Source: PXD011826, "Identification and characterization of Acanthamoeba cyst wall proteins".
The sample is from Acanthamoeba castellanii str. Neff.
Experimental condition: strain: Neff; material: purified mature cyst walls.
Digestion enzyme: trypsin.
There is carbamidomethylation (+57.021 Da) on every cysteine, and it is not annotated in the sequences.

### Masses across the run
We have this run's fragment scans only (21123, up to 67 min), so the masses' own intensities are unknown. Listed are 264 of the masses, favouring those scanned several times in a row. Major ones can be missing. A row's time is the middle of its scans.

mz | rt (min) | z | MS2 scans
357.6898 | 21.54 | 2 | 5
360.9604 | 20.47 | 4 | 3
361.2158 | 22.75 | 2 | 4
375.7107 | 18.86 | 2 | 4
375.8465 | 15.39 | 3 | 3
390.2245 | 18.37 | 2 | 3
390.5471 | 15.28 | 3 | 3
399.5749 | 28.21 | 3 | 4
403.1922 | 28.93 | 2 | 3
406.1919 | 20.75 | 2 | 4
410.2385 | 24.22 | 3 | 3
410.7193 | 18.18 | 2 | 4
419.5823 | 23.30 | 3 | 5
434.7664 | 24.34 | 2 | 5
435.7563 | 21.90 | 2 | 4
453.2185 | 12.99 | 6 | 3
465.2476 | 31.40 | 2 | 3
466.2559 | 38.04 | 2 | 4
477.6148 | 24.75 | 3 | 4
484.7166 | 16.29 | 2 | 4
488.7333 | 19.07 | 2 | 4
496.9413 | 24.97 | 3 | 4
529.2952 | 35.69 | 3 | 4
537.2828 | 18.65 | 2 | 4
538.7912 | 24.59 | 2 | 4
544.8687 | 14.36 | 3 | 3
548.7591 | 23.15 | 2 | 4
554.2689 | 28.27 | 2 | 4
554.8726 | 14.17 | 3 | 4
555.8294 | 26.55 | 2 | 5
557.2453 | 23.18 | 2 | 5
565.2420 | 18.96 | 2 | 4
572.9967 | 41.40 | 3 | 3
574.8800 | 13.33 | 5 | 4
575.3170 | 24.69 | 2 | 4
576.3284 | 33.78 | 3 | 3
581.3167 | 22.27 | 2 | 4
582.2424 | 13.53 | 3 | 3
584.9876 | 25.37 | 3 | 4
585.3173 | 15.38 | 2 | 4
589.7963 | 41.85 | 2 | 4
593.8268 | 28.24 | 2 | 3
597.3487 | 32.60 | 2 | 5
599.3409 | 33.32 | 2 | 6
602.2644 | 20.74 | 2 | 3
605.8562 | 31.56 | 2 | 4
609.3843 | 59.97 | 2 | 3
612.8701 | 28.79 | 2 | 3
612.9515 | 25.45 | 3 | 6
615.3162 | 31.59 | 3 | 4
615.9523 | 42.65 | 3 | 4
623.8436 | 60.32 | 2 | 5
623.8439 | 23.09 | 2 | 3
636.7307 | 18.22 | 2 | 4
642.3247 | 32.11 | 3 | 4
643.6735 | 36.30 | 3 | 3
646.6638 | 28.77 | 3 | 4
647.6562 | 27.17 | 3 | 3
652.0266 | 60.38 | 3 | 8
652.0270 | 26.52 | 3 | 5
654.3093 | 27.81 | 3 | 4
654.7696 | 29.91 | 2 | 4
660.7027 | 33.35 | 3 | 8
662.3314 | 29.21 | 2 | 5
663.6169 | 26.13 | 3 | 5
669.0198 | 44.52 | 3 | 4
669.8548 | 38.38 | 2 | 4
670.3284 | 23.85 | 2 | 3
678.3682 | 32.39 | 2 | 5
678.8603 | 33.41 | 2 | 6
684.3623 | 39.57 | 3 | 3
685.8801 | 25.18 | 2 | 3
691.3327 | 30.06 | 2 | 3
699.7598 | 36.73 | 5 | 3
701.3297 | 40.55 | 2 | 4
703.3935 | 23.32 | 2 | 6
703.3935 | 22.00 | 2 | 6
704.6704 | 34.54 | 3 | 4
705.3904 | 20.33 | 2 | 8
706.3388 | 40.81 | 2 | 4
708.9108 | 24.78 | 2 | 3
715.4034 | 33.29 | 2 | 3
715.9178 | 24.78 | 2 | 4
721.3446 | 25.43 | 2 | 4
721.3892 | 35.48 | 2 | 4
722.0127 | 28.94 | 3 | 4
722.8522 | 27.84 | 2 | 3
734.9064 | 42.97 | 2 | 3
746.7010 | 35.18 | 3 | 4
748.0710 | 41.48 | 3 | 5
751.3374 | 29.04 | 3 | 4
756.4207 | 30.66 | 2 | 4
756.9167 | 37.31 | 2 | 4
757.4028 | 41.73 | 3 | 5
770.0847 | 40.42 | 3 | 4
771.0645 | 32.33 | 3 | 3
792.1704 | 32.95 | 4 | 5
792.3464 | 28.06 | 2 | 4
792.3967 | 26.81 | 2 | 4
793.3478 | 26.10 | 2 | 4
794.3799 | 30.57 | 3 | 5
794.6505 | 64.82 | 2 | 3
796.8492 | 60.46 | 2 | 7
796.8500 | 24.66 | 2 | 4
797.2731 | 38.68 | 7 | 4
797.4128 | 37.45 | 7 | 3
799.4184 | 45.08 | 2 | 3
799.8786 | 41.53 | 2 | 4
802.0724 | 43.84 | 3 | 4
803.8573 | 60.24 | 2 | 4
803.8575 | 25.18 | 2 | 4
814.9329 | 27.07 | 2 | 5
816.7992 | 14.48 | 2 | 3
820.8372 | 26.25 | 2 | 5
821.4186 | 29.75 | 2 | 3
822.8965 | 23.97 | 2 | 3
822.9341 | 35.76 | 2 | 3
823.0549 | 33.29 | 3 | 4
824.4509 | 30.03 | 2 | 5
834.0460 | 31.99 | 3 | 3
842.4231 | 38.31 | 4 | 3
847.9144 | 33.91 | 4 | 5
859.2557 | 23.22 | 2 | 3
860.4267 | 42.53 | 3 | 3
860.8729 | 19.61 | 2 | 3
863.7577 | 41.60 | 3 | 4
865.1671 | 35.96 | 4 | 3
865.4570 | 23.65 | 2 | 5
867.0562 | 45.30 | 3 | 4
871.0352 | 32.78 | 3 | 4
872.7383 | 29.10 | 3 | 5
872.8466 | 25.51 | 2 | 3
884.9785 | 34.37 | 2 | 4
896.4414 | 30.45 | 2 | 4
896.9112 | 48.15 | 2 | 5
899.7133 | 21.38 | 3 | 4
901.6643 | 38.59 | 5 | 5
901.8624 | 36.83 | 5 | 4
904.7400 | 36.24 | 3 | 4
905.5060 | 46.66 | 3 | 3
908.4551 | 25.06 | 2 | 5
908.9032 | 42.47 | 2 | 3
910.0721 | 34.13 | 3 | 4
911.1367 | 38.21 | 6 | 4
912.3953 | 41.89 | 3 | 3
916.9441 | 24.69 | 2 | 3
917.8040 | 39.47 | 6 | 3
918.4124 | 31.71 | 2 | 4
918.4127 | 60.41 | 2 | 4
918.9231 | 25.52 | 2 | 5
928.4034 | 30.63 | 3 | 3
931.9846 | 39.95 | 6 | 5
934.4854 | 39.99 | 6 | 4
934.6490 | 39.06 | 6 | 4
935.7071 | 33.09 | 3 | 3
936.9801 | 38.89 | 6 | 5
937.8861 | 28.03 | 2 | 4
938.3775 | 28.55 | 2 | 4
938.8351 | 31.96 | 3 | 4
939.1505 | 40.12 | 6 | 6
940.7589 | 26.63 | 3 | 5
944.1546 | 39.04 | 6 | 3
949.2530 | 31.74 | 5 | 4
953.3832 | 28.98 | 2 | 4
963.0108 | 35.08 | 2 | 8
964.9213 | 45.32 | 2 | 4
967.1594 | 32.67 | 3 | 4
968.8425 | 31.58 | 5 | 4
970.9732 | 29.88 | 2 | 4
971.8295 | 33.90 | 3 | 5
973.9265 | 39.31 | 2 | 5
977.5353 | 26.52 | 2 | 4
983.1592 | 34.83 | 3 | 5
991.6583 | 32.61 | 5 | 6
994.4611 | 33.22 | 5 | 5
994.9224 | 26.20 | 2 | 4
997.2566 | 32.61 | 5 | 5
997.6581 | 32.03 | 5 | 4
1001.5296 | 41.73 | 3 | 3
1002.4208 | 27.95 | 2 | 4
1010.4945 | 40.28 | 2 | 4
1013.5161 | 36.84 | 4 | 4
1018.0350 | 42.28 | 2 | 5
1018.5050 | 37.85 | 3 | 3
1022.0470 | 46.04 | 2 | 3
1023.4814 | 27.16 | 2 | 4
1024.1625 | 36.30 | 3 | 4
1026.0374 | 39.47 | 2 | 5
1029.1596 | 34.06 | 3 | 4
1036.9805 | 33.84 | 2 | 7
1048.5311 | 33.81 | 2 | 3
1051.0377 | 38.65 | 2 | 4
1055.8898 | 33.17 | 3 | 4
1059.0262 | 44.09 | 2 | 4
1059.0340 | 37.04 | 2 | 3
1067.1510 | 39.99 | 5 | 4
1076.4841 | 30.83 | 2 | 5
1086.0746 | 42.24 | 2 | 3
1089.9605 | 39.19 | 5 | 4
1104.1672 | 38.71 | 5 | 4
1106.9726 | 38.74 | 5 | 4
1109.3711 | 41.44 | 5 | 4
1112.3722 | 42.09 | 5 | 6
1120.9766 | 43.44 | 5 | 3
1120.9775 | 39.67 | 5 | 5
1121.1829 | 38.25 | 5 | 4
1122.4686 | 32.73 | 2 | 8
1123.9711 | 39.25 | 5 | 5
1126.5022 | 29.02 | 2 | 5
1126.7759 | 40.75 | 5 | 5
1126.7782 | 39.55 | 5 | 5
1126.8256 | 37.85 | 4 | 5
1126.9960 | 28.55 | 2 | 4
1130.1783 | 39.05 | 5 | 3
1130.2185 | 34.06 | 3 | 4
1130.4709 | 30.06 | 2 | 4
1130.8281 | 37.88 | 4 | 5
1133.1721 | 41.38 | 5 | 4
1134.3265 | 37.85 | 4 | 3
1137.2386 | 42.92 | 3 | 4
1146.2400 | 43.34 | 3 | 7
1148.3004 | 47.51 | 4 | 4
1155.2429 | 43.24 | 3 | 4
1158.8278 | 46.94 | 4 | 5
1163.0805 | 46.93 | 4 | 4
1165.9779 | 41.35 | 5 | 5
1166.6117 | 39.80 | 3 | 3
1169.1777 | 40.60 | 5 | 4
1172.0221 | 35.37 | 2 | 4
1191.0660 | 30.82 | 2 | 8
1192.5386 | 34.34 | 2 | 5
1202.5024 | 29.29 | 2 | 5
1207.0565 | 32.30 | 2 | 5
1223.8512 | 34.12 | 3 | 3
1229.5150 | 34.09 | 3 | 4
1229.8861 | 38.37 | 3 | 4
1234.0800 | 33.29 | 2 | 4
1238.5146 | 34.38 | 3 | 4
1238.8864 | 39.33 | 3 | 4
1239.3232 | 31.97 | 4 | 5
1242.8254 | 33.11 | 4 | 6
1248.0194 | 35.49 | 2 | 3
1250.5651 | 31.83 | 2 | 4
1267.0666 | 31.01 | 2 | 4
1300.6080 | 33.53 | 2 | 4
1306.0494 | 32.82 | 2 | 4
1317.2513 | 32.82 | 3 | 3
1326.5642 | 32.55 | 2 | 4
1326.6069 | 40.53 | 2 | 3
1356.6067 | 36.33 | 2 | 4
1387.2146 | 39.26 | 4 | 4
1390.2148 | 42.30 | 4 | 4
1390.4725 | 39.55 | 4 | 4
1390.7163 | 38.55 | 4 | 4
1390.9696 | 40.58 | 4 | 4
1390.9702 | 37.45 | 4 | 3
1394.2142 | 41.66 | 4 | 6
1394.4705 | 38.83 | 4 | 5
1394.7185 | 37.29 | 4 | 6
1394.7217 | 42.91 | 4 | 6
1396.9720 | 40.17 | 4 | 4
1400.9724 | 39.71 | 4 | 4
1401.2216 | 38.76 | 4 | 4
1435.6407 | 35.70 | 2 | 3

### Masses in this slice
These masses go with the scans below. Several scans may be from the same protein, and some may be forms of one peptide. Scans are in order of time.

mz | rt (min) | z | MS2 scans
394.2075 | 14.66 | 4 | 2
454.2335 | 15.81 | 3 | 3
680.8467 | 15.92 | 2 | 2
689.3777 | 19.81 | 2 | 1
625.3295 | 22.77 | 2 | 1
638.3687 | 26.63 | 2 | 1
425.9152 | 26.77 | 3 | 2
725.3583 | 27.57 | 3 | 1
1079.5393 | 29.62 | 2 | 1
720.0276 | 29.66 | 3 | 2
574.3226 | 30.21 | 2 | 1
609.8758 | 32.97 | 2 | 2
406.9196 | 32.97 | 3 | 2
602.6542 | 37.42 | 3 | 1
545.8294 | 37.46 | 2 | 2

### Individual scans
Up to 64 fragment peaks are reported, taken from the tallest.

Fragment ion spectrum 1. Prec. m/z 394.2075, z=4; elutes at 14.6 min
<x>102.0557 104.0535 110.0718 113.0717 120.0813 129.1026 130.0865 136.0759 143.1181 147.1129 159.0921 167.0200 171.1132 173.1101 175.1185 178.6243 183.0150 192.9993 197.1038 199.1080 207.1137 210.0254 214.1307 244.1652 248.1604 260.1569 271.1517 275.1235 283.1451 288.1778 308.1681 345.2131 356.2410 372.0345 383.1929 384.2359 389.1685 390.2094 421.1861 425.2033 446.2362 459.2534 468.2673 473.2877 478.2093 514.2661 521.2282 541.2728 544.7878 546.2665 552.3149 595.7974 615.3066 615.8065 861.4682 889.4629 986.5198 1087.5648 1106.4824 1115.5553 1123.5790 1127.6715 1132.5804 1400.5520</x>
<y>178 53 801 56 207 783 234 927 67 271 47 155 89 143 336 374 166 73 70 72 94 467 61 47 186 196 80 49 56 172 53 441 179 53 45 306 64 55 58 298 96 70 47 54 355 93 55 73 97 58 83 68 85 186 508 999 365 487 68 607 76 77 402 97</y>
Fragment annotation:
m/z 147.1129: y1 +K
m/z 248.1604: y2 +T
m/z 345.2131: y3 +P
m/z 173.1101: y3++
m/z 459.2534: y4 +N
m/z 514.2661: y9++
m/z 595.7974: y10++ +Y
m/z 214.1307: b2 +GR
m/z 271.1517: b3 +G
m/z 384.2359: b4 +I
m/z 889.4629: b8
m/z 986.5198: b9 +P
m/z 1115.5553: b10 +E
m/z 615.3066: b11++ +N
m/z 129.1026: y1-H2O
m/z 130.0865: y1-NH3
m/z 197.1038: b2-NH3
m/z 356.2410: a4
m/z 861.4682: a8
m/z 1087.5648: a10
m/z 102.0557: imm(E)
m/z 136.0759: imm(Y)
Match: GRGIYGREPENPTK (0.99)

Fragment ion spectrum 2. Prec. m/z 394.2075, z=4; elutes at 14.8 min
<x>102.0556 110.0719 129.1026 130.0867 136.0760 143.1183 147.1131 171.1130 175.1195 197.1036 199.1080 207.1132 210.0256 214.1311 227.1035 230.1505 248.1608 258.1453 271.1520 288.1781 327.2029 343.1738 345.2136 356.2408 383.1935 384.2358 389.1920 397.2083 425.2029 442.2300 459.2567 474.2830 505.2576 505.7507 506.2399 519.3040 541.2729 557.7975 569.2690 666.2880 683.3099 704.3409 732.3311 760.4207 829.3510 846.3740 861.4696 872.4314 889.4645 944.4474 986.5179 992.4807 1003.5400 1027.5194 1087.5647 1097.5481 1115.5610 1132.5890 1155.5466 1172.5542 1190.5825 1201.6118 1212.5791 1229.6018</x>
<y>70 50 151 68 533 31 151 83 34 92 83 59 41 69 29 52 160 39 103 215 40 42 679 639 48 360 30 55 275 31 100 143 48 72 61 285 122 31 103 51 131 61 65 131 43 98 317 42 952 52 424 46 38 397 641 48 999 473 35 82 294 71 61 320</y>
The same precursor as scan 1 and at about the same time. Shared peaks include that scan's b4, b8, b9, b10, y1, y2, y3 and y4.
Fragment annotation:
m/z 147.1131: y1 +K
m/z 248.1608: y2 +T
m/z 345.2136: y3 +P
m/z 459.2567: y4 +N
m/z 1027.5194: y9
m/z 1190.5825: y10 +Y
m/z 214.1311: b2 +GR
m/z 271.1520: b3 +G
m/z 384.2358: b4 +I
m/z 760.4207: b7 +YGR
m/z 889.4645: b8 +E
m/z 986.5179: b9 +P
m/z 1115.5610: b10 +E
m/z 1229.6018: b11 +N
m/z 129.1026: y1-H2O
m/z 130.0867: y1-NH3
m/z 230.1505: y2-H2O
m/z 327.2029: y3-H2O
m/z 442.2300: y4-NH3
m/z 505.2576: y9-H2O++
m/z 505.7507: y9-NH3++
m/z 197.1036: b2-NH3
m/z 872.4314: b8-NH3
m/z 1097.5481: b10-H2O
m/z 1212.5791: b11-NH3
m/z 356.2408: a4
m/z 861.4696: a8
m/z 1087.5647: a10
m/z 1201.6118: a11
m/z 143.1183: int. GI-CO
m/z 171.1130: int. GI
m/z 199.1080: int. PT
m/z 227.1035: int. EP
m/z 343.1738: int. GRE
m/z 506.2399: int. YGRE
m/z 102.0556: imm(E)
m/z 136.0760: imm(Y)
Match: GRGIYGREPENPTK (0.99)

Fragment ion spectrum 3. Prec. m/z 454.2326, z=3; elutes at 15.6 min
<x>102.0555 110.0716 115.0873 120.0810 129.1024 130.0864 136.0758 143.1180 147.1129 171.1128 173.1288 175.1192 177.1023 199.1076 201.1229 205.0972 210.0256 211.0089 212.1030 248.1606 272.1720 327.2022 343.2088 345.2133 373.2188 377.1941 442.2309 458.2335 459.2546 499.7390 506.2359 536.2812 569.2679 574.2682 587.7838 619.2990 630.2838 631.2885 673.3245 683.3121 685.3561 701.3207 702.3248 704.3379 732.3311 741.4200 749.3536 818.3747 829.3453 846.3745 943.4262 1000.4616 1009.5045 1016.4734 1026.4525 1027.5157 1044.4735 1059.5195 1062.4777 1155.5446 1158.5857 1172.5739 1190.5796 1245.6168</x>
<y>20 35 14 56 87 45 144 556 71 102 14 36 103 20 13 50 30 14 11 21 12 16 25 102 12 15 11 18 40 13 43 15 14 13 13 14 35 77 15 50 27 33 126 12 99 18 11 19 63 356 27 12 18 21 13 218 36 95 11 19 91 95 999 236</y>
Against scan 1, this peptide measures about 213.12 Da lighter. Recurring here: that scan's y1, y2, y3 and y4. Shifted by that mass: scan 1's b4 to 171.1128 (b2 here).
Fragment annotation:
m/z 147.1129: y1 +K
m/z 248.1606: y2 +T
m/z 345.2133: y3 +P
m/z 459.2546: y4 +N
m/z 685.3561: y6 +PE
m/z 1027.5157: y9 +GRE
m/z 1190.5796: y10 +Y
m/z 171.1128: b2 +GI
m/z 1016.4734: b9
m/z 129.1024: y1-H2O
m/z 130.0864: y1-NH3
m/z 327.2022: y3-H2O
m/z 442.2309: y4-NH3
m/z 1009.5045: y9-H2O
m/z 1172.5739: y10-H2O
m/z 499.7390: b9-H2O++
m/z 143.1180: a2
m/z 199.1076: int. PT
m/z 212.1030: int. NP
m/z 377.1941: int. YGR
m/z 506.2359: int. YGRE
m/z 102.0555: imm(E)
m/z 136.0758: imm(Y)
Match: GIYGREPENPTK (0.99)

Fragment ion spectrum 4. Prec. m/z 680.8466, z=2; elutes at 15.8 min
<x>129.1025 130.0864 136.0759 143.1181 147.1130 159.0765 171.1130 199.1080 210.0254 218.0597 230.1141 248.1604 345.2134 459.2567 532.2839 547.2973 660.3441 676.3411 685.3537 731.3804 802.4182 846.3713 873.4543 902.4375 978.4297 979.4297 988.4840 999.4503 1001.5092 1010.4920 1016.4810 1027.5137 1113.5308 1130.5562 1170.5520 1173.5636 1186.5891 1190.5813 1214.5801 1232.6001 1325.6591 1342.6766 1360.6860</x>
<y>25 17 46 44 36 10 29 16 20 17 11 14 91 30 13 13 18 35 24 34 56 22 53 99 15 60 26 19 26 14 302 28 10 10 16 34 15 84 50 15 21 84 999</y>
Same neutral mass as scan 3, in a different charge state and at about the same time. Recurring here: that scan's b9, y1, y2, y3, y4, y6, y9 and y10.
Fragment annotation:
m/z 147.1130: y1 +K
m/z 248.1604: y2 +T
m/z 345.2134: y3 +P
m/z 459.2567: y4 +N
m/z 685.3537: y6 +PE
m/z 1027.5137: y9 +GRE
m/z 1190.5813: y10 +Y
m/z 171.1130: b2 +GI
m/z 547.2973: b5 +YGR
m/z 676.3411: b6 +E
m/z 902.4375: b8 +PE
m/z 1016.4810: b9 +N
m/z 1113.5308: b10 +P
m/z 1214.5801: b11 +T
m/z 129.1025: y1-H2O
m/z 130.0864: y1-NH3
m/z 1010.4920: y9-NH3
m/z 1173.5636: y10-NH3
m/z 999.4503: b9-NH3
m/z 143.1181: a2
m/z 988.4840: a9
m/z 1186.5891: a11
m/z 1360.6860: precursor
m/z 136.0759: imm(Y)
Match: GIYGREPENPTK (0.99)

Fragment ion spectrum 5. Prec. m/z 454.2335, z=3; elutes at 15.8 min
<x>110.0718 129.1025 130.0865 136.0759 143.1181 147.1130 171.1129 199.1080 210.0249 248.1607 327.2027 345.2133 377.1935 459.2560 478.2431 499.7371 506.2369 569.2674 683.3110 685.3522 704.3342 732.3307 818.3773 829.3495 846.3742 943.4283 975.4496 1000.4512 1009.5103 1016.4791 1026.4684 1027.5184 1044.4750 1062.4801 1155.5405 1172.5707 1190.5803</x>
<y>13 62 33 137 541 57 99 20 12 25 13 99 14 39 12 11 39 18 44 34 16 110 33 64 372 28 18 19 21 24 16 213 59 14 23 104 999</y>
Same neutral mass as scan 4, in a different charge state and at about the same time. Shared peaks include scan 4's b9, y1, y2, y3, y4, y6, y9 and y10.
Fragment annotation:
m/z 147.1130: y1 +K
m/z 248.1607: y2 +T
m/z 345.2133: y3 +P
m/z 459.2560: y4 +N
m/z 685.3522: y6 +PE
m/z 1027.5184: y9 +GRE
m/z 1190.5803: y10 +Y
m/z 171.1129: b2 +GI
m/z 1016.4791: b9
m/z 129.1025: y1-H2O
m/z 130.0865: y1-NH3
m/z 327.2027: y3-H2O
m/z 1009.5103: y9-H2O
m/z 1172.5707: y10-H2O
m/z 499.7371: b9-H2O++
m/z 143.1181: a2
m/z 199.1080: int. PT
m/z 377.1935: int. YGR
m/z 506.2369: int. YGRE
m/z 136.0759: imm(Y)
Match: GIYGREPENPTK (0.99)

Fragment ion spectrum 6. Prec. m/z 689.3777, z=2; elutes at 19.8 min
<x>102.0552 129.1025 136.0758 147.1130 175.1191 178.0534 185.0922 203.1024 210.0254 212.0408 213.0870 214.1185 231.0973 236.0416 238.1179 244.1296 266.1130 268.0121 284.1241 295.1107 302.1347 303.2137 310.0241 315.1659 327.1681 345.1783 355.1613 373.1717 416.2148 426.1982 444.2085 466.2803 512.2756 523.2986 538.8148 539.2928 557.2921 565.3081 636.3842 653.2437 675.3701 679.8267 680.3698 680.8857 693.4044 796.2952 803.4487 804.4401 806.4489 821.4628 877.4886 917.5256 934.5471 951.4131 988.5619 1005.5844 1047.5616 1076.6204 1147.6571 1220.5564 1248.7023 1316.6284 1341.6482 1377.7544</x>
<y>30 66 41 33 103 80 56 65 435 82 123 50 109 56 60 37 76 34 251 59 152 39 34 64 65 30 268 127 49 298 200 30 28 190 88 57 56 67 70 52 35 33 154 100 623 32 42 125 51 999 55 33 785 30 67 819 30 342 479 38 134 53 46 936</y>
Fragment annotation:
m/z 147.1130: y1 +K
m/z 303.2137: y2 +R
m/z 466.2803: y3 +Y
m/z 523.2986: y4 +G
m/z 636.3842: y5 +L
m/z 693.4044: y6 +G
m/z 821.4628: y7 +Q
m/z 934.5471: y8 +I
m/z 1005.5844: y9 +A
m/z 1076.6204: y10 +A
m/z 538.8148: y10++
m/z 1147.6571: y11 +A
m/z 1248.7023: y12 +T
m/z 231.0973: b2 +ET
m/z 302.1347: b3 +A
m/z 373.1717: b4 +A
m/z 444.2085: b5 +A
m/z 557.2921: b6 +I
m/z 129.1025: y1-H2O
m/z 804.4401: y7-NH3
m/z 917.5256: y8-NH3
m/z 988.5619: y9-NH3
m/z 213.0870: b2-H2O
m/z 284.1241: b3-H2O
m/z 355.1613: b4-H2O
m/z 426.1982: b5-H2O
m/z 102.0552: a1
m/z 203.1024: a2
m/z 345.1783: a4
m/z 416.2148: a5
m/z 680.3698: precursor-H2O++
m/z 1377.7544: precursor
m/z 214.1185: int. AAA
m/z 244.1296: int. TAA
m/z 315.1659: int. TAAA
m/z 136.0758: imm(Y)
Match: ETAAAIQGLGYRK (0.99)

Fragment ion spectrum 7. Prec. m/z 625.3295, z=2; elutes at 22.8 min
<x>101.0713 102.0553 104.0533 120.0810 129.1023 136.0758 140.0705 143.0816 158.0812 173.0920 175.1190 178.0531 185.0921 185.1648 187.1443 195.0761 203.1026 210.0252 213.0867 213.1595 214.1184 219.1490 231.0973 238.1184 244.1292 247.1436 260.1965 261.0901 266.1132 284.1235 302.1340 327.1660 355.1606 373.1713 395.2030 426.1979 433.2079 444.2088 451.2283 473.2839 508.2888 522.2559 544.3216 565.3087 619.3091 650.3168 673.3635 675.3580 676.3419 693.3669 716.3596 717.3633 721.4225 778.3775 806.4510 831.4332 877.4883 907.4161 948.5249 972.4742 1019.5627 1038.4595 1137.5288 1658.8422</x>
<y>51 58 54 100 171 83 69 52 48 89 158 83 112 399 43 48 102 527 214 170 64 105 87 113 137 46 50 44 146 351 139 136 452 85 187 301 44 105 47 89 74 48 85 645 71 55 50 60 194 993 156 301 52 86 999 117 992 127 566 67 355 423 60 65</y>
Relative to scan 6, the neutral mass is about 128.10 Da lighter. Recurring here: that scan's b2, b3, b4 and b5. Shifted by that mass: that scan's y2 to 175.1190 (y1 here), y4 to 395.2030 (y3 here), y5 to 508.2888 (y4 here), y6 to 565.3087 (y5 here), y7 to 693.3669 (y6 here).
Fragment annotation:
m/z 175.1190: y1 +R
m/z 395.2030: y3 +GY
m/z 508.2888: y4 +L
m/z 565.3087: y5 +G
m/z 693.3669: y6 +Q
m/z 806.4510: y7 +I
m/z 877.4883: y8 +A
m/z 948.5249: y9 +A
m/z 1019.5627: y10 +A
m/z 231.0973: b2 +ET
m/z 302.1340: b3 +A
m/z 373.1713: b4 +A
m/z 444.2088: b5 +A
m/z 676.3419: y6-NH3
m/z 213.0867: b2-H2O
m/z 284.1235: b3-H2O
m/z 355.1606: b4-H2O
m/z 426.1979: b5-H2O
m/z 102.0553: a1
m/z 203.1026: a2
m/z 143.0816: int. AA
m/z 173.0920: int. TA
m/z 214.1184: int. AAA
m/z 244.1292: int. TAA
m/z 101.0713: imm(Q)
m/z 136.0758: imm(Y)
Match: ETAAAIQGLGYR (0.99)

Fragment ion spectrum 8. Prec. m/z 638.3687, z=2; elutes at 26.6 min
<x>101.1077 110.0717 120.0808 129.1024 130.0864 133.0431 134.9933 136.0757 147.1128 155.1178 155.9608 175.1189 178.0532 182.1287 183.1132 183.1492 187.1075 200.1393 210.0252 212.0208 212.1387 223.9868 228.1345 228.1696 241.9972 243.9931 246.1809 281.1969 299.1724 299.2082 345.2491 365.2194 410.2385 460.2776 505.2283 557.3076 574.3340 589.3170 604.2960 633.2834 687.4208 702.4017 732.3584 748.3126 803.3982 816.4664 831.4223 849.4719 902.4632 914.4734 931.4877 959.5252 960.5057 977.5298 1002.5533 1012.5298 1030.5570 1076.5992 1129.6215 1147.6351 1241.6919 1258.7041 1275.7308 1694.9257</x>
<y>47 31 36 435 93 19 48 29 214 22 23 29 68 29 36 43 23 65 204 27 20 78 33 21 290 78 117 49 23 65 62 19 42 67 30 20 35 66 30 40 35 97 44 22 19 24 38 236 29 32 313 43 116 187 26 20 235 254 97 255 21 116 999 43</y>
Fragment annotation:
m/z 147.1128: y1 +K
m/z 246.1809: y2 +V
m/z 345.2491: y3 +V
m/z 460.2776: y4 +D
m/z 589.3170: y5 +E
m/z 702.4017: y6 +L
m/z 849.4719: y7 +F
m/z 977.5298: y8 +Q
m/z 1076.5992: y9 +V
m/z 1147.6351: y10 +A
m/z 200.1393: b2 +KA
m/z 299.2082: b3 +V
m/z 574.3340: b5 +QF
m/z 687.4208: b6 +L
m/z 816.4664: b7 +E
m/z 931.4877: b8 +D
m/z 1030.5570: b9 +V
m/z 1129.6215: b10 +V
m/z 129.1024: y1-H2O
m/z 130.0864: y1-NH3
m/z 228.1696: y2-H2O
m/z 959.5252: y8-H2O
m/z 960.5057: y8-NH3
m/z 182.1287: b2-H2O
m/z 183.1132: b2-NH3
m/z 281.1969: b3-H2O
m/z 410.2385: b4-NH3
m/z 557.3076: b5-NH3
m/z 101.1077: a1
m/z 1275.7308: precursor
m/z 228.1345: int. VQ
m/z 299.1724: int. AVQ
m/z 505.2283: int. FLED
m/z 120.0808: imm(F)
Match: KAVQFLEDVVK (0.99)

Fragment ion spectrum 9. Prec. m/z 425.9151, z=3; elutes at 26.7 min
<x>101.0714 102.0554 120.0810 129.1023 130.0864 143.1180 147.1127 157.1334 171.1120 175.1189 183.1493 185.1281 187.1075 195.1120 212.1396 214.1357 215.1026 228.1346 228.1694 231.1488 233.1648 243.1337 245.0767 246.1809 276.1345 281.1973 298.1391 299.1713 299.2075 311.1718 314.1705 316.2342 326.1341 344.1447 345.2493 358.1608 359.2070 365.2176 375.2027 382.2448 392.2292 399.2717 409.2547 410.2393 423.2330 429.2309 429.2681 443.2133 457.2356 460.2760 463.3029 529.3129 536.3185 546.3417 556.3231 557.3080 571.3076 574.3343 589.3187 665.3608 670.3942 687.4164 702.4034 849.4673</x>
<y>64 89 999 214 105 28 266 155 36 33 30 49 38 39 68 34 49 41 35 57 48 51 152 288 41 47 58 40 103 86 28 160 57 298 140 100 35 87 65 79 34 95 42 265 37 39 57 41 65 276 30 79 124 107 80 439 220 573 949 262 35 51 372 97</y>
The same neutral mass as scan 8, in a different charge state and at about the same time. Recurring here: that scan's b6, y1, y2, y3, y4, y5, y6 and y7.
Fragment annotation:
m/z 147.1127: y1 +K
m/z 246.1809: y2 +V
m/z 345.2493: y3 +V
m/z 460.2760: y4 +D
m/z 589.3187: y5 +E
m/z 702.4034: y6 +L
m/z 849.4673: y7 +F
m/z 299.2075: b3 +KAV
m/z 214.1357: b4++ +Q
m/z 574.3343: b5 +F
m/z 687.4164: b6 +L
m/z 129.1023: y1-H2O
m/z 130.0864: y1-NH3
m/z 228.1694: y2-H2O
m/z 571.3076: y5-H2O
m/z 281.1973: b3-H2O
m/z 409.2547: b4-H2O
m/z 410.2393: b4-NH3
m/z 556.3231: b5-H2O
m/z 557.3080: b5-NH3
m/z 670.3942: b6-NH3
m/z 546.3417: a5
m/z 143.1180: int. AV-CO
m/z 171.1120: int. AV
m/z 187.1075: int. DV-CO
m/z 215.1026: int. DV
m/z 228.1346: int. VQ
m/z 243.1337: int. LE
m/z 245.0767: int. ED
m/z 276.1345: int. QF
m/z 299.1713: int. AVQ
m/z 314.1705: int. DVV
m/z 326.1341: int. EDV-H2O
m/z 344.1447: int. EDV
m/z 358.1608: int. LED
m/z 375.2027: int. VQF
m/z 443.2133: int. EDVV
m/z 101.0714: imm(Q)
m/z 102.0554: imm(E)
m/z 120.0810: imm(F)
Match: KAVQFLEDVVK (0.99)

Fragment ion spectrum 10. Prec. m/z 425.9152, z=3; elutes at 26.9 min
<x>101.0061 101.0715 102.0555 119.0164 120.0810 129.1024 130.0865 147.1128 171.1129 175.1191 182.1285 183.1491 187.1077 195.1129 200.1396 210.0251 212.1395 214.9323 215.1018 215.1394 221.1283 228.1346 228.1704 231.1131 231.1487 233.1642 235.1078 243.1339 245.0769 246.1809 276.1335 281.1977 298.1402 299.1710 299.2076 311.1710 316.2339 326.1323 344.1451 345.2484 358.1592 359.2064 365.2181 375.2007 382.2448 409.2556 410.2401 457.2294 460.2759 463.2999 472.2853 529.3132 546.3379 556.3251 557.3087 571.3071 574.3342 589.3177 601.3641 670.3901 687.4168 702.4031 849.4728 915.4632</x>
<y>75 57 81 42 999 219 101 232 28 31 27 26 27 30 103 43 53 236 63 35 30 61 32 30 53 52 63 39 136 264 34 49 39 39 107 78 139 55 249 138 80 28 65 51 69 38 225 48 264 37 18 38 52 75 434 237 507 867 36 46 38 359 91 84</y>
The same precursor as scan 9 and at about the same time. Shared peaks include that scan's b6, y1, y2, y3, y4, y5, y6 and y7.
Fragment annotation:
m/z 147.1128: y1 +K
m/z 246.1809: y2 +V
m/z 345.2484: y3 +V
m/z 460.2759: y4 +D
m/z 589.3177: y5 +E
m/z 702.4031: y6 +L
m/z 849.4728: y7 +F
m/z 200.1396: b2 +KA
m/z 299.2076: b3 +V
m/z 574.3342: b5 +QF
m/z 687.4168: b6 +L
m/z 129.1024: y1-H2O
m/z 130.0865: y1-NH3
m/z 228.1704: y2-H2O
m/z 571.3071: y5-H2O
m/z 182.1285: b2-H2O
m/z 281.1977: b3-H2O
m/z 409.2556: b4-H2O
m/z 410.2401: b4-NH3
m/z 556.3251: b5-H2O
m/z 557.3087: b5-NH3
m/z 670.3901: b6-NH3
m/z 546.3379: a5
m/z 171.1129: int. AV
m/z 187.1077: int. DV-CO
m/z 215.1018: int. DV
m/z 215.1394: int. LE-CO
m/z 228.1346: int. VQ
m/z 243.1339: int. LE
m/z 245.0769: int. ED
m/z 276.1335: int. QF
m/z 299.1710: int. AVQ
m/z 326.1323: int. EDV-H2O
m/z 344.1451: int. EDV
m/z 358.1592: int. LED
m/z 375.2007: int. VQF
m/z 457.2294: int. LEDV
m/z 101.0715: imm(Q)
m/z 102.0555: imm(E)
m/z 120.0810: imm(F)
Match: KAVQFLEDVVK (0.99)

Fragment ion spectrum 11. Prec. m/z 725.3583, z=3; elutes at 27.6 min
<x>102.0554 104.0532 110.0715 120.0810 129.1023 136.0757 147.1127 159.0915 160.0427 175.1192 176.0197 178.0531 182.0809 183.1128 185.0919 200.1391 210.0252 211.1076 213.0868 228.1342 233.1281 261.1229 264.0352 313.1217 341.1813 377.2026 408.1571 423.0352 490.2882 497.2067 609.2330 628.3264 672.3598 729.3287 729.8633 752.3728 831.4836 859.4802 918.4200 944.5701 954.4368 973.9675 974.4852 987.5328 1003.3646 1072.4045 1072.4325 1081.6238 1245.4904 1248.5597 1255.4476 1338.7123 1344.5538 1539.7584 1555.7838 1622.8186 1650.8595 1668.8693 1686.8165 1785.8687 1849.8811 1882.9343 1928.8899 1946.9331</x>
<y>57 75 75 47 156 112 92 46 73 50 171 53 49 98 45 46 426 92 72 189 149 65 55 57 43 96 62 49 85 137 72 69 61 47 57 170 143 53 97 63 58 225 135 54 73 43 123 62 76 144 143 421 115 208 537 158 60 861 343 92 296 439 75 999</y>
Fragment annotation:
m/z 147.1127: y1 +K
m/z 377.2026: y3 +TE
m/z 490.2882: y4 +L
m/z 831.4836: y7 +EVI
m/z 944.5701: y8 +I
m/z 1081.6238: y9 +H
m/z 1338.7123: y11 +PC
m/z 1686.8165: y14 +M[Oxidation]SN
m/z 1849.8811: y15 +Y
m/z 1946.9331: y16 +P
m/z 973.9675: y16++
m/z 228.1342: b2 +IN
m/z 129.1023: y1-H2O
m/z 1622.8186: y14-CH4SO
m/z 1882.9343: y16-CH4SO
m/z 211.1076: b2-NH3
m/z 200.1391: a2
m/z 408.1571: int. PYM[Oxidation]
m/z 609.2330: int. PYM[Oxidation]SN
m/z 102.0554: imm(E)
m/z 104.0532: imm(M)
m/z 110.0715: imm(H)
m/z 136.0757: imm(Y)
Match: INPYM[Oxidation]SNPCHIEVILTEK (0.99)

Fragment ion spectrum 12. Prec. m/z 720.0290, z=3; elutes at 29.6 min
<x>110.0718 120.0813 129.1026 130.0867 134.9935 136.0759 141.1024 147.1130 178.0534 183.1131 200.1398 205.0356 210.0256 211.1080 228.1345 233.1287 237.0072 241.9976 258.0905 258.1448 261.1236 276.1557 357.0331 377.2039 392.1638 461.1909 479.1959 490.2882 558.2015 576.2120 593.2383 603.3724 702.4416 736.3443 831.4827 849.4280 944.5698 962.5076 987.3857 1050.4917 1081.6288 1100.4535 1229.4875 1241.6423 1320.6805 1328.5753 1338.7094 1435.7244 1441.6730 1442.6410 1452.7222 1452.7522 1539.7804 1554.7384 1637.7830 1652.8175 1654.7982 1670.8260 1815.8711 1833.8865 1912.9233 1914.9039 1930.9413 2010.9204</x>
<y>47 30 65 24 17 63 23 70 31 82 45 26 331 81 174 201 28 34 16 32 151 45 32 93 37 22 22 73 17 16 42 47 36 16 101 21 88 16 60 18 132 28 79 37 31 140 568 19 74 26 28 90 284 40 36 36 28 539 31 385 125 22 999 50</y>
Compared with scan 11, this peptide measures about 15.99 Da lighter. Shared peaks include that scan's b2, y1, y3, y4, y7, y8, y9 and y11. Shifted by that mass: that scan's y14 to 1670.8260, y15 to 1833.8865, y16 to 1930.9413.
Fragment annotation:
m/z 147.1130: y1 +K
m/z 276.1557: y2 +E
m/z 377.2039: y3 +T
m/z 490.2882: y4 +L
m/z 603.3724: y5 +I
m/z 702.4416: y6 +V
m/z 831.4827: y7 +E
m/z 944.5698: y8 +I
m/z 1081.6288: y9 +H
m/z 1338.7094: y11 +PC
m/z 1452.7522: y12 +N
m/z 1539.7804: y13 +S
m/z 1670.8260: y14 +M
m/z 1833.8865: y15 +Y
m/z 1930.9413: y16 +P
m/z 228.1345: b2 +IN
m/z 129.1026: y1-H2O
m/z 130.0867: y1-NH3
m/z 258.1448: y2-H2O
m/z 1435.7244: y12-NH3
m/z 1652.8175: y14-H2O
m/z 1815.8711: y15-H2O
m/z 1912.9233: y16-H2O
m/z 211.1080: b2-NH3
m/z 200.1398: a2
m/z 233.1287: int. PY-CO
m/z 258.0905: int. PC
m/z 261.1236: int. PY
m/z 392.1638: int. PYM
m/z 479.1959: int. PYMS
m/z 593.2383: int. PYMSN
m/z 736.3443: int. PCHIEV
m/z 110.0718: imm(H)
m/z 136.0759: imm(Y)
Match: INPYMSNPCHIEVILTEK (0.99)

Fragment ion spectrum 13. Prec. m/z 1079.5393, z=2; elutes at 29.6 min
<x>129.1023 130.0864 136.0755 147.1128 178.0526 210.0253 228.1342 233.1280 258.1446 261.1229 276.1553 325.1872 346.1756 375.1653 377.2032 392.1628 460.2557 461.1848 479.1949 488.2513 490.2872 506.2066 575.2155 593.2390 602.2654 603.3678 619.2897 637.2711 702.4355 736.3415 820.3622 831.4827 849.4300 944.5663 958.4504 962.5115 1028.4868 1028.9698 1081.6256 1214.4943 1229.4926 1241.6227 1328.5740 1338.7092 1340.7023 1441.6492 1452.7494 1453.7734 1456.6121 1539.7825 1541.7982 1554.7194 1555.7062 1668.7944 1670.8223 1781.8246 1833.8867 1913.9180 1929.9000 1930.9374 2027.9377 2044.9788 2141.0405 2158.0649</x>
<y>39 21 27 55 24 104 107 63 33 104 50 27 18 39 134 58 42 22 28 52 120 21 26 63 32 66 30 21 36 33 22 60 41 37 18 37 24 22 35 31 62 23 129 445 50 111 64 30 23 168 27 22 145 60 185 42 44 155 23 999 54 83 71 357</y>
The same neutral mass as scan 12, at another charge and at about the same time. The peaks in common include that scan's y8, y9, y11, y12, y13, y14, y15 and y16.
Fragment annotation:
m/z 147.1128: y1 +K
m/z 276.1553: y2 +E
m/z 377.2032: y3 +T
m/z 490.2872: y4 +L
m/z 603.3678: y5 +I
m/z 702.4355: y6 +V
m/z 831.4827: y7 +E
m/z 944.5663: y8 +I
m/z 1081.6256: y9 +H
m/z 1338.7092: y11 +PC
m/z 1452.7494: y12 +N
m/z 1539.7825: y13 +S
m/z 1670.8223: y14 +M
m/z 1833.8867: y15 +Y
m/z 1930.9374: y16 +P
m/z 2044.9788: y17 +N
m/z 228.1342: b2 +IN
m/z 325.1872: b3 +P
m/z 488.2513: b4 +Y
m/z 619.2897: b5 +M
m/z 820.3622: b7 +SN
m/z 1555.7062: b13
m/z 1668.7944: b14 +I
m/z 129.1023: y1-H2O
m/z 130.0864: y1-NH3
m/z 258.1446: y2-H2O
m/z 1913.9180: y16-NH3
m/z 602.2654: b5-NH3
m/z 460.2557: a4
m/z 2158.0649: precursor
m/z 233.1280: int. PY-CO
m/z 261.1229: int. PY
m/z 375.1653: int. NPY
m/z 392.1628: int. PYM
m/z 479.1949: int. PYMS
m/z 506.2066: int. NPYM
m/z 593.2390: int. PYMSN
m/z 736.3415: int. PCHIEV
m/z 136.0755: imm(Y)
Match: INPYMSNPCHIEVILTEK (0.99)

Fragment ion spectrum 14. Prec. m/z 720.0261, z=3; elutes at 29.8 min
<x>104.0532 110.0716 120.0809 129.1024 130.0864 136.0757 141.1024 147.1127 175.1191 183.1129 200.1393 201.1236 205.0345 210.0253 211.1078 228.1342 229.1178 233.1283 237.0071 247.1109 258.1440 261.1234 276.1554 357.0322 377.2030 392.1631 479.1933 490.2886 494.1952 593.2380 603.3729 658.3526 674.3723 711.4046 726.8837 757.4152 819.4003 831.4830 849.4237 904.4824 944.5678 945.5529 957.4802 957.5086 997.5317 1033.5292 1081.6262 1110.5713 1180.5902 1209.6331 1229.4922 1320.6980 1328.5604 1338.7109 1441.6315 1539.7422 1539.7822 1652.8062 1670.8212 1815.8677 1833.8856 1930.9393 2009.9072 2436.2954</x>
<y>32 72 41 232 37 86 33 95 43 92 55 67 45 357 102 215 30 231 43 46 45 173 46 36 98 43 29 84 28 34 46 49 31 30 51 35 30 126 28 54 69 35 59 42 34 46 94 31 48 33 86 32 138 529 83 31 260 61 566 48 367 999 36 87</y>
Same neutral mass as scan 13, at another charge and at about the same time. Recurring here: that scan's y7, y8, y9, y11, y13, y14, y15 and y16.
Fragment annotation:
m/z 147.1127: y1 +K
m/z 276.1554: y2 +E
m/z 377.2030: y3 +T
m/z 490.2886: y4 +L
m/z 603.3729: y5 +I
m/z 831.4830: y7 +EV
m/z 944.5678: y8 +I
m/z 1081.6262: y9 +H
m/z 1338.7109: y11 +PC
m/z 726.8837: y12++ +N
m/z 1539.7822: y13 +S
m/z 1670.8212: y14 +M
m/z 1833.8856: y15 +Y
m/z 1930.9393: y16 +P
m/z 228.1342: b2 +IN
m/z 129.1024: y1-H2O
m/z 130.0864: y1-NH3
m/z 258.1440: y2-H2O
m/z 1320.6980: y11-H2O
m/z 1652.8062: y14-H2O
m/z 1815.8677: y15-H2O
m/z 211.1078: b2-NH3
m/z 200.1393: a2
m/z 201.1236: int. EV-CO
m/z 229.1178: int. EV
m/z 233.1283: int. PY-CO
m/z 261.1234: int. PY
m/z 392.1631: int. PYM
m/z 479.1933: int. PYMS
m/z 593.2380: int. PYMSN
m/z 104.0532: imm(M)
m/z 110.0716: imm(H)
m/z 136.0757: imm(Y)
Match: INPYMSNPCHIEVILTEK (0.99)

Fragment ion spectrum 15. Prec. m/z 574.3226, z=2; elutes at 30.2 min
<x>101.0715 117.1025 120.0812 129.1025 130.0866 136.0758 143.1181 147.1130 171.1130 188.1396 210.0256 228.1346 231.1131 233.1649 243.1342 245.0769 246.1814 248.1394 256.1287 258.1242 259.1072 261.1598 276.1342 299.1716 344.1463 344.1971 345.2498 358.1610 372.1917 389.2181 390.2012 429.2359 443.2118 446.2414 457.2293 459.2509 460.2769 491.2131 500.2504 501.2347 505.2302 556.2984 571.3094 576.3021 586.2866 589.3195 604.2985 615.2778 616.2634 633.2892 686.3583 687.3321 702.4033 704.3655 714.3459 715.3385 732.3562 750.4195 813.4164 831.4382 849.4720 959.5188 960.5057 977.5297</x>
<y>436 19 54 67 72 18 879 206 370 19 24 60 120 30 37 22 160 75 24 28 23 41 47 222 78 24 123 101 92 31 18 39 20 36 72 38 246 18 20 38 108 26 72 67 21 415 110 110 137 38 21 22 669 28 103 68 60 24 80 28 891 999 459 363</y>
Compared with scan 8, the neutral mass is about 128.09 Da lighter. Shared peaks include scan 8's y1, y2, y3, y4, y5, y6, y7 and y8. Moved by the same mass: that scan's b3 to 171.1130 (b2 here), b5 to 446.2414 (b4 here).
Fragment annotation:
m/z 147.1130: y1 +K
m/z 246.1814: y2 +V
m/z 345.2498: y3 +V
m/z 460.2769: y4 +D
m/z 589.3195: y5 +E
m/z 702.4033: y6 +L
m/z 849.4720: y7 +F
m/z 977.5297: y8 +Q
m/z 171.1130: b2 +AV
m/z 299.1716: b3 +Q
m/z 446.2414: b4 +F
m/z 129.1025: y1-H2O
m/z 130.0866: y1-NH3
m/z 571.3094: y5-H2O
m/z 959.5188: y8-H2O
m/z 960.5057: y8-NH3
m/z 143.1181: a2
m/z 228.1346: int. VQ
m/z 233.1649: int. FL-CO
m/z 243.1342: int. LE
m/z 245.0769: int. ED
m/z 248.1394: int. QF-CO
m/z 261.1598: int. FL
m/z 276.1342: int. QF
m/z 344.1463: int. EDV
m/z 358.1610: int. LED
m/z 372.1917: int. FLE-H2O
m/z 389.2181: int. QFL
m/z 390.2012: int. FLE
m/z 443.2118: int. EDVV
m/z 457.2293: int. LEDV
m/z 505.2302: int. FLED
m/z 101.0715: imm(Q)
m/z 120.0812: imm(F)
Match: AVQFLEDVVK (0.99)

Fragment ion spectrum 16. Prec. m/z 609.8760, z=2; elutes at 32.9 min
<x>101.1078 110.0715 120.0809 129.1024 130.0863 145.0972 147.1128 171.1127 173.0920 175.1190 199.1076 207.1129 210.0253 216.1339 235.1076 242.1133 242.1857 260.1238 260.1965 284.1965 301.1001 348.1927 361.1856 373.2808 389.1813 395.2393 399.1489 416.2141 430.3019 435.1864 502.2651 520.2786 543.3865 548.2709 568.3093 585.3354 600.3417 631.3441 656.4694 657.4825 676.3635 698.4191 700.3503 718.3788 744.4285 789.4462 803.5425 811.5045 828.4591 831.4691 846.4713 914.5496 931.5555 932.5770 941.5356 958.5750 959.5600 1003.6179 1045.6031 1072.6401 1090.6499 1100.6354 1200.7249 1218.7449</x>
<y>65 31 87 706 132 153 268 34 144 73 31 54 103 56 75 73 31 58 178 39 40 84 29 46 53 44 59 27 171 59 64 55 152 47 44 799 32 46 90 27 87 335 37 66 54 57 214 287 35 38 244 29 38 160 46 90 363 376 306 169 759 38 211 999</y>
Fragment annotation:
m/z 147.1128: y1 +K
m/z 260.1965: y2 +L
m/z 373.2808: y3 +L
m/z 430.3019: y4 +G
m/z 543.3865: y5 +L
m/z 656.4694: y6 +I
m/z 803.5425: y7 +F
m/z 932.5770: y8 +E
m/z 1003.6179: y9 +A
m/z 1090.6499: y10 +S
m/z 216.1339: b2 +KS
m/z 416.2141: b4 +AE
m/z 676.3635: b6 +FI
m/z 789.4462: b7 +L
m/z 846.4713: b8 +G
m/z 959.5600: b9 +L
m/z 1072.6401: b10 +L
m/z 129.1024: y1-H2O
m/z 130.0863: y1-NH3
m/z 242.1857: y2-H2O
m/z 199.1076: b2-NH3
m/z 828.4591: b8-H2O
m/z 101.1078: a1
m/z 931.5555: a9
m/z 1218.7449: precursor
m/z 171.1127: int. LG
m/z 284.1965: int. ILG
m/z 435.1864: int. SAEF
m/z 120.0809: imm(F)
Match: KSAEFILGLLK (0.99)
Another precursor seems to contribute: TASFLIPALER (2+), giving b2 173.0920, y1 175.1190, b3 260.1238, b5 520.2786, y5 585.3354, y6 698.4191, y7 811.5045, y8 958.5750, y9 1045.6031

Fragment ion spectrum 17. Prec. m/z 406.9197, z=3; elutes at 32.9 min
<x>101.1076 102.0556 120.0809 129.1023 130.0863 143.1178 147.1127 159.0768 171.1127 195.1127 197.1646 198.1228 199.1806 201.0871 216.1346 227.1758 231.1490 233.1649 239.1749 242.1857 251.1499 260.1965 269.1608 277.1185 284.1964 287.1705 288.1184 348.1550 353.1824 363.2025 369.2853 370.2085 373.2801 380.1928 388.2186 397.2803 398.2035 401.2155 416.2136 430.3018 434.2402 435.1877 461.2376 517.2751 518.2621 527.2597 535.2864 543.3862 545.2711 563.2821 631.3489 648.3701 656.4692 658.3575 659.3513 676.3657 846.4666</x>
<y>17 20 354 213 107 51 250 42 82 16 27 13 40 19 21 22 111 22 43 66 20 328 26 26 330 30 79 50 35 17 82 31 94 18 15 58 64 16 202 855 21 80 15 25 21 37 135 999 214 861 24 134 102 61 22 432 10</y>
The same neutral mass as scan 16, in a different charge state and at about the same time. The peaks in common include scan 16's b6, b8, y1, y2, y3, y4, y5 and y6.
Fragment annotation:
m/z 147.1127: y1 +K
m/z 260.1965: y2 +L
m/z 373.2801: y3 +L
m/z 430.3018: y4 +G
m/z 543.3862: y5 +L
m/z 656.4692: y6 +I
m/z 216.1346: b2 +KS
m/z 287.1705: b3 +A
m/z 416.2136: b4 +E
m/z 563.2821: b5 +F
m/z 676.3657: b6 +I
m/z 846.4666: b8 +LG
m/z 129.1023: y1-H2O
m/z 130.0863: y1-NH3
m/z 242.1857: y2-H2O
m/z 198.1228: b2-H2O
m/z 269.1608: b3-H2O
m/z 398.2035: b4-H2O
m/z 545.2711: b5-H2O
m/z 658.3575: b6-H2O
m/z 101.1076: a1
m/z 388.2186: a4
m/z 535.2864: a5
m/z 648.3701: a6
m/z 143.1178: int. LG-CO
m/z 159.0768: int. SA
m/z 171.1127: int. LG
m/z 199.1806: int. IL-CO
m/z 201.0871: int. AE
m/z 227.1758: int. IL
m/z 277.1185: int. EF
m/z 284.1964: int. ILG
m/z 288.1184: int. SAE
m/z 348.1550: int. AEF
m/z 397.2803: int. ILGL
m/z 435.1877: int. SAEF
m/z 461.2376: int. AEFI
m/z 102.0556: imm(E)
m/z 120.0809: imm(F)
Match: KSAEFILGLLK (0.99)

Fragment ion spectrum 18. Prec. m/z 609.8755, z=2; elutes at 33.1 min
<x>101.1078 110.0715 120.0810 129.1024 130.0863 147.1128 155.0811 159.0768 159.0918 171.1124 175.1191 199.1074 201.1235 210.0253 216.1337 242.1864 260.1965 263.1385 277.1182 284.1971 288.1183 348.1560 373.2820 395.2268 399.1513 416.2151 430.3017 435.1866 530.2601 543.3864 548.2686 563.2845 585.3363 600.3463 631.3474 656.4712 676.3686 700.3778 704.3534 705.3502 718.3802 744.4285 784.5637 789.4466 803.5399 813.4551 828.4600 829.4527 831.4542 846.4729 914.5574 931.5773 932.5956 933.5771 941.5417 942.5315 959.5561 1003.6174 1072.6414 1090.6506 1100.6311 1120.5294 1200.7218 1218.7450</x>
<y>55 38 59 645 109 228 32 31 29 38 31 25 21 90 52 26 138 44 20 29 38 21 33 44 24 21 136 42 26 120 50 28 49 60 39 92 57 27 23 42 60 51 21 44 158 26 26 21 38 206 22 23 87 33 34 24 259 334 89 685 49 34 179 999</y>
The same neutral mass as scan 17, in a different charge state and at about the same time. The peaks in common include that scan's b6, b8, y1, y2, y3, y4, y5 and y6.
Fragment annotation:
m/z 147.1128: y1 +K
m/z 260.1965: y2 +L
m/z 373.2820: y3 +L
m/z 430.3017: y4 +G
m/z 543.3864: y5 +L
m/z 656.4712: y6 +I
m/z 803.5399: y7 +F
m/z 1003.6174: y9 +AE
m/z 1090.6506: y10 +S
m/z 216.1337: b2 +KS
m/z 416.2151: b4 +AE
m/z 563.2845: b5 +F
m/z 676.3686: b6 +I
m/z 789.4466: b7 +L
m/z 395.2268: b7++
m/z 846.4729: b8 +G
m/z 959.5561: b9 +L
m/z 1072.6414: b10 +L
m/z 129.1024: y1-H2O
m/z 130.0863: y1-NH3
m/z 242.1864: y2-H2O
m/z 199.1074: b2-NH3
m/z 828.4600: b8-H2O
m/z 829.4527: b8-NH3
m/z 941.5417: b9-H2O
m/z 942.5315: b9-NH3
m/z 101.1078: a1
m/z 1218.7450: precursor
m/z 159.0768: int. SA
m/z 171.1124: int. LG
m/z 277.1182: int. EF
m/z 284.1971: int. ILG
m/z 288.1183: int. SAE
m/z 348.1560: int. AEF
m/z 435.1866: int. SAEF
m/z 120.0810: imm(F)
Match: KSAEFILGLLK (0.99)

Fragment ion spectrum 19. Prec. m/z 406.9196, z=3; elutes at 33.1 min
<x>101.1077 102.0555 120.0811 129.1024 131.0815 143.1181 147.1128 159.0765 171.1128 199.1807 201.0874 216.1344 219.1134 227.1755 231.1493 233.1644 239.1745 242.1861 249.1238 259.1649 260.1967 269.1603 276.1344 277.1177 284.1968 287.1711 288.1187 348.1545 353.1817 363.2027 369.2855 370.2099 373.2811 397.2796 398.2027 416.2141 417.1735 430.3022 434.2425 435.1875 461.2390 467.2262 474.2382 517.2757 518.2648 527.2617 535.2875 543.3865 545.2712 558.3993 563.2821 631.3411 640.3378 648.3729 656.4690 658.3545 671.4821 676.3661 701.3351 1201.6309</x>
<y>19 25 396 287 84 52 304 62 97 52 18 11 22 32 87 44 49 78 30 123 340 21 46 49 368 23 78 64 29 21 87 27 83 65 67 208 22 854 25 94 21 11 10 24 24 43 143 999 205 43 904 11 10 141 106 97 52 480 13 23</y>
The same precursor as scan 17 and at about the same time. Recurring here: that scan's b5, b6, y1, y2, y3, y4, y5 and y6.
Fragment annotation:
m/z 147.1128: y1 +K
m/z 260.1967: y2 +L
m/z 373.2811: y3 +L
m/z 430.3022: y4 +G
m/z 543.3865: y5 +L
m/z 656.4690: y6 +I
m/z 216.1344: b2 +KS
m/z 287.1711: b3 +A
m/z 416.2141: b4 +E
m/z 563.2821: b5 +F
m/z 676.3661: b6 +I
m/z 129.1024: y1-H2O
m/z 242.1861: y2-H2O
m/z 269.1603: b3-H2O
m/z 398.2027: b4-H2O
m/z 545.2712: b5-H2O
m/z 658.3545: b6-H2O
m/z 101.1077: a1
m/z 535.2875: a5
m/z 648.3729: a6
m/z 131.0815: int. SA-CO
m/z 143.1181: int. LG-CO
m/z 159.0765: int. SA
m/z 171.1128: int. LG
m/z 199.1807: int. IL-CO
m/z 201.0874: int. AE
m/z 227.1755: int. IL
m/z 249.1238: int. EF-CO
m/z 277.1177: int. EF
m/z 284.1968: int. ILG
m/z 288.1187: int. SAE
m/z 348.1545: int. AEF
m/z 397.2796: int. ILGL
m/z 435.1875: int. SAEF
m/z 461.2390: int. AEFI
m/z 102.0555: imm(E)
m/z 120.0811: imm(F)
Match: KSAEFILGLLK (0.99)

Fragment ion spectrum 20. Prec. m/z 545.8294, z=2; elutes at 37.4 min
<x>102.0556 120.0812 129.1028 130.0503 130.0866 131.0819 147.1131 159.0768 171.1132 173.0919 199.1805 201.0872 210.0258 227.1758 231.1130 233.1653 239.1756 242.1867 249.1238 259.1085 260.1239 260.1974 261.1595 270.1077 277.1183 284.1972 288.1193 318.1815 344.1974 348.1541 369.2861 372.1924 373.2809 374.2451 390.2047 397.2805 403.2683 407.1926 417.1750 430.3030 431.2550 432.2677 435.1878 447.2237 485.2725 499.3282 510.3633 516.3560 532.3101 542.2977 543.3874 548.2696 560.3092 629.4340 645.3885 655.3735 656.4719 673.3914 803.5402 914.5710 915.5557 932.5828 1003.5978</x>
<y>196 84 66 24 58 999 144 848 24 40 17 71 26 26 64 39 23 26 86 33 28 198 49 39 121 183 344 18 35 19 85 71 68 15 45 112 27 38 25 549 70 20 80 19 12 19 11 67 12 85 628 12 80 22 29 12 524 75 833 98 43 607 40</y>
Against scan 18, the neutral mass is about 128.09 Da lighter. Recurring here: that scan's y1, y2, y3, y4, y5, y6 and y7. Moved by the same mass: that scan's b4 to 288.1193 (b3 here), b5 to 435.1878 (b4 here), b6 to 548.2696 (b5 here).
Fragment annotation:
m/z 147.1131: y1 +K
m/z 260.1974: y2 +L
m/z 373.2809: y3 +L
m/z 430.3030: y4 +G
m/z 543.3874: y5 +L
m/z 656.4719: y6 +I
m/z 803.5402: y7 +F
m/z 932.5828: y8 +E
m/z 159.0768: b2 +SA
m/z 288.1193: b3 +E
m/z 435.1878: b4 +F
m/z 548.2696: b5 +I
m/z 129.1028: y1-H2O
m/z 130.0866: y1-NH3
m/z 242.1867: y2-H2O
m/z 914.5710: y8-H2O
m/z 915.5557: y8-NH3
m/z 270.1077: b3-H2O
m/z 417.1750: b4-H2O
m/z 131.0819: a2
m/z 260.1239: a3
m/z 407.1926: a4
m/z 171.1132: int. LG
m/z 173.0919: int. AE-CO
m/z 199.1805: int. IL-CO
m/z 201.0872: int. AE
m/z 227.1758: int. IL
m/z 233.1653: int. FI-CO
m/z 249.1238: int. EF-CO
m/z 259.1085: int. EF-H2O
m/z 261.1595: int. FI
m/z 277.1183: int. EF
m/z 284.1972: int. ILG
m/z 348.1541: int. AEF
m/z 372.1924: int. EFI-H2O
m/z 374.2451: int. FIL
m/z 390.2047: int. EFI
m/z 397.2805: int. ILGL
m/z 102.0556: imm(E)
m/z 120.0812: imm(F)
Match: SAEFILGLLK (0.99)

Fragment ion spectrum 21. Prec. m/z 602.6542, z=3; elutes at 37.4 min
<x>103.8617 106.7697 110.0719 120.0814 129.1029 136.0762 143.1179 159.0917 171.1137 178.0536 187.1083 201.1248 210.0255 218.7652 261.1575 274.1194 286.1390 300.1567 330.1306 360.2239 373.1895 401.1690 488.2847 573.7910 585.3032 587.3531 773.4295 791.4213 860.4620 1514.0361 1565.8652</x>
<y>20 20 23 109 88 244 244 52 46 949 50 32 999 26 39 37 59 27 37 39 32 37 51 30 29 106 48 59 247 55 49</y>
Fragment annotation:
m/z 261.1575: y2 +NK
m/z 360.2239: y3 +V
m/z 488.2847: y4 +Q
m/z 587.3531: y5 +V
m/z 773.4295: y6 +W
m/z 860.4620: y7 +S
m/z 171.1137: b2 +GL
m/z 286.1390: b3 +D
m/z 129.1029: y1-H2O
m/z 143.1179: a2
m/z 300.1567: int. DAL
m/z 330.1306: int. DVD
m/z 373.1895: int. VSW
m/z 401.1690: int. DVDA
m/z 136.0762: imm(Y)
m/z 159.0917: imm(W)
Match: GLDVDALYVSWVQVNK (0.99)

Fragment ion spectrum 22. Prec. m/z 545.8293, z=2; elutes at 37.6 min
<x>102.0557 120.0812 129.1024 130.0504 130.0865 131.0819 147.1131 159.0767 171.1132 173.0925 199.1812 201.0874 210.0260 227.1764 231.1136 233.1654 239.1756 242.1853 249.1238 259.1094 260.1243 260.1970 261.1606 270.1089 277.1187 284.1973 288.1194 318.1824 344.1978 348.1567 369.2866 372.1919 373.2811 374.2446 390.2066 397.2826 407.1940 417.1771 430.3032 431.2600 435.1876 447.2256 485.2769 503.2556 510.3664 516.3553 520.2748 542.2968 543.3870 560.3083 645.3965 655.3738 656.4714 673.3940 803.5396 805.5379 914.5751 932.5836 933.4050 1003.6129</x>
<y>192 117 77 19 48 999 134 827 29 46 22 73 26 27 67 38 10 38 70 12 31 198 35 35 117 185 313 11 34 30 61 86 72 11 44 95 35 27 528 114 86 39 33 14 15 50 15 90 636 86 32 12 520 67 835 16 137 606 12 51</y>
The same precursor as scan 20 and at about the same time. Recurring here: that scan's y1, y2, y3, y4, y5, y6, y7 and y8.
Fragment annotation:
m/z 147.1131: y1 +K
m/z 260.1970: y2 +L
m/z 373.2811: y3 +L
m/z 430.3032: y4 +G
m/z 543.3870: y5 +L
m/z 656.4714: y6 +I
m/z 803.5396: y7 +F
m/z 932.5836: y8 +E
m/z 1003.6129: y9 +A
m/z 159.0767: b2 +SA
m/z 288.1194: b3 +E
m/z 435.1876: b4 +F
m/z 129.1024: y1-H2O
m/z 130.0865: y1-NH3
m/z 242.1853: y2-H2O
m/z 914.5751: y8-H2O
m/z 270.1089: b3-H2O
m/z 417.1771: b4-H2O
m/z 131.0819: a2
m/z 260.1243: a3
m/z 407.1940: a4
m/z 171.1132: int. LG
m/z 173.0925: int. AE-CO
m/z 199.1812: int. IL-CO
m/z 201.0874: int. AE
m/z 227.1764: int. IL
m/z 233.1654: int. FI-CO
m/z 249.1238: int. EF-CO
m/z 259.1094: int. EF-H2O
m/z 261.1606: int. FI
m/z 277.1187: int. EF
m/z 284.1973: int. ILG
m/z 348.1567: int. AEF
m/z 374.2446: int. FIL
m/z 397.2826: int. ILGL
m/z 102.0557: imm(E)
m/z 120.0812: imm(F)
Match: SAEFILGLLK (0.99)

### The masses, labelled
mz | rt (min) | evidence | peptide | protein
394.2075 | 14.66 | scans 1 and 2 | GRGIYGREPENPTK | Ribosomal protein L22, putative (L8H2L6)
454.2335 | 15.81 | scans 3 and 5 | GIYGREPENPTK | Ribosomal protein L22, putative (L8H2L6)
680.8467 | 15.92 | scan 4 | GIYGREPENPTK | Ribosomal protein L22, putative (L8H2L6)
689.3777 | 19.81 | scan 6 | ETAAAIQGLGYRK | Ribosomal protein L22, putative (L8H2L6)
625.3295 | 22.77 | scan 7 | ETAAAIQGLGYR | Ribosomal protein L22, putative (L8H2L6)
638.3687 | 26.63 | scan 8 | KAVQFLEDVVK | Ribosomal protein L22, putative (L8H2L6)
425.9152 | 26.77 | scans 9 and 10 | KAVQFLEDVVK | Ribosomal protein L22, putative (L8H2L6)
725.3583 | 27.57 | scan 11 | INPYM[Oxidation]SNPCHIEVILTEK | Ribosomal protein L22, putative (L8H2L6)
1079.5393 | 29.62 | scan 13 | INPYMSNPCHIEVILTEK | Ribosomal protein L22, putative (L8H2L6)
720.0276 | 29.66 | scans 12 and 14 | INPYMSNPCHIEVILTEK | Ribosomal protein L22, putative (L8H2L6)
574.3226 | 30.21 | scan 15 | AVQFLEDVVK | Ribosomal protein L22, putative (L8H2L6)
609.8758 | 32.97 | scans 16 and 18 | KSAEFILGLLK | Ribosomal protein L22, putative (L8H2L6)
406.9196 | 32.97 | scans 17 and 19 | KSAEFILGLLK | Ribosomal protein L22, putative (L8H2L6)
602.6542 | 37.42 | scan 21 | GLDVDALYVSWVQVNK | Ribosomal protein L22, putative (L8H2L6)
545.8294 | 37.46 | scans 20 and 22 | SAEFILGLLK | Ribosomal protein L22, putative (L8H2L6)

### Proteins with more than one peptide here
- Scans 1, 2, 3, 4, 5, 6, 7, 8, 9, 10, 11, 12, 13, 14, 15, 16, 17, 18, 19, 20, 21 and 22: 10 peptides of Ribosomal protein L22, putative (ACA1_267880, L8H2L6). These scans cover residues 2-15, 33-55, 89-99, 109-124 and 139-156 of its 176 residues.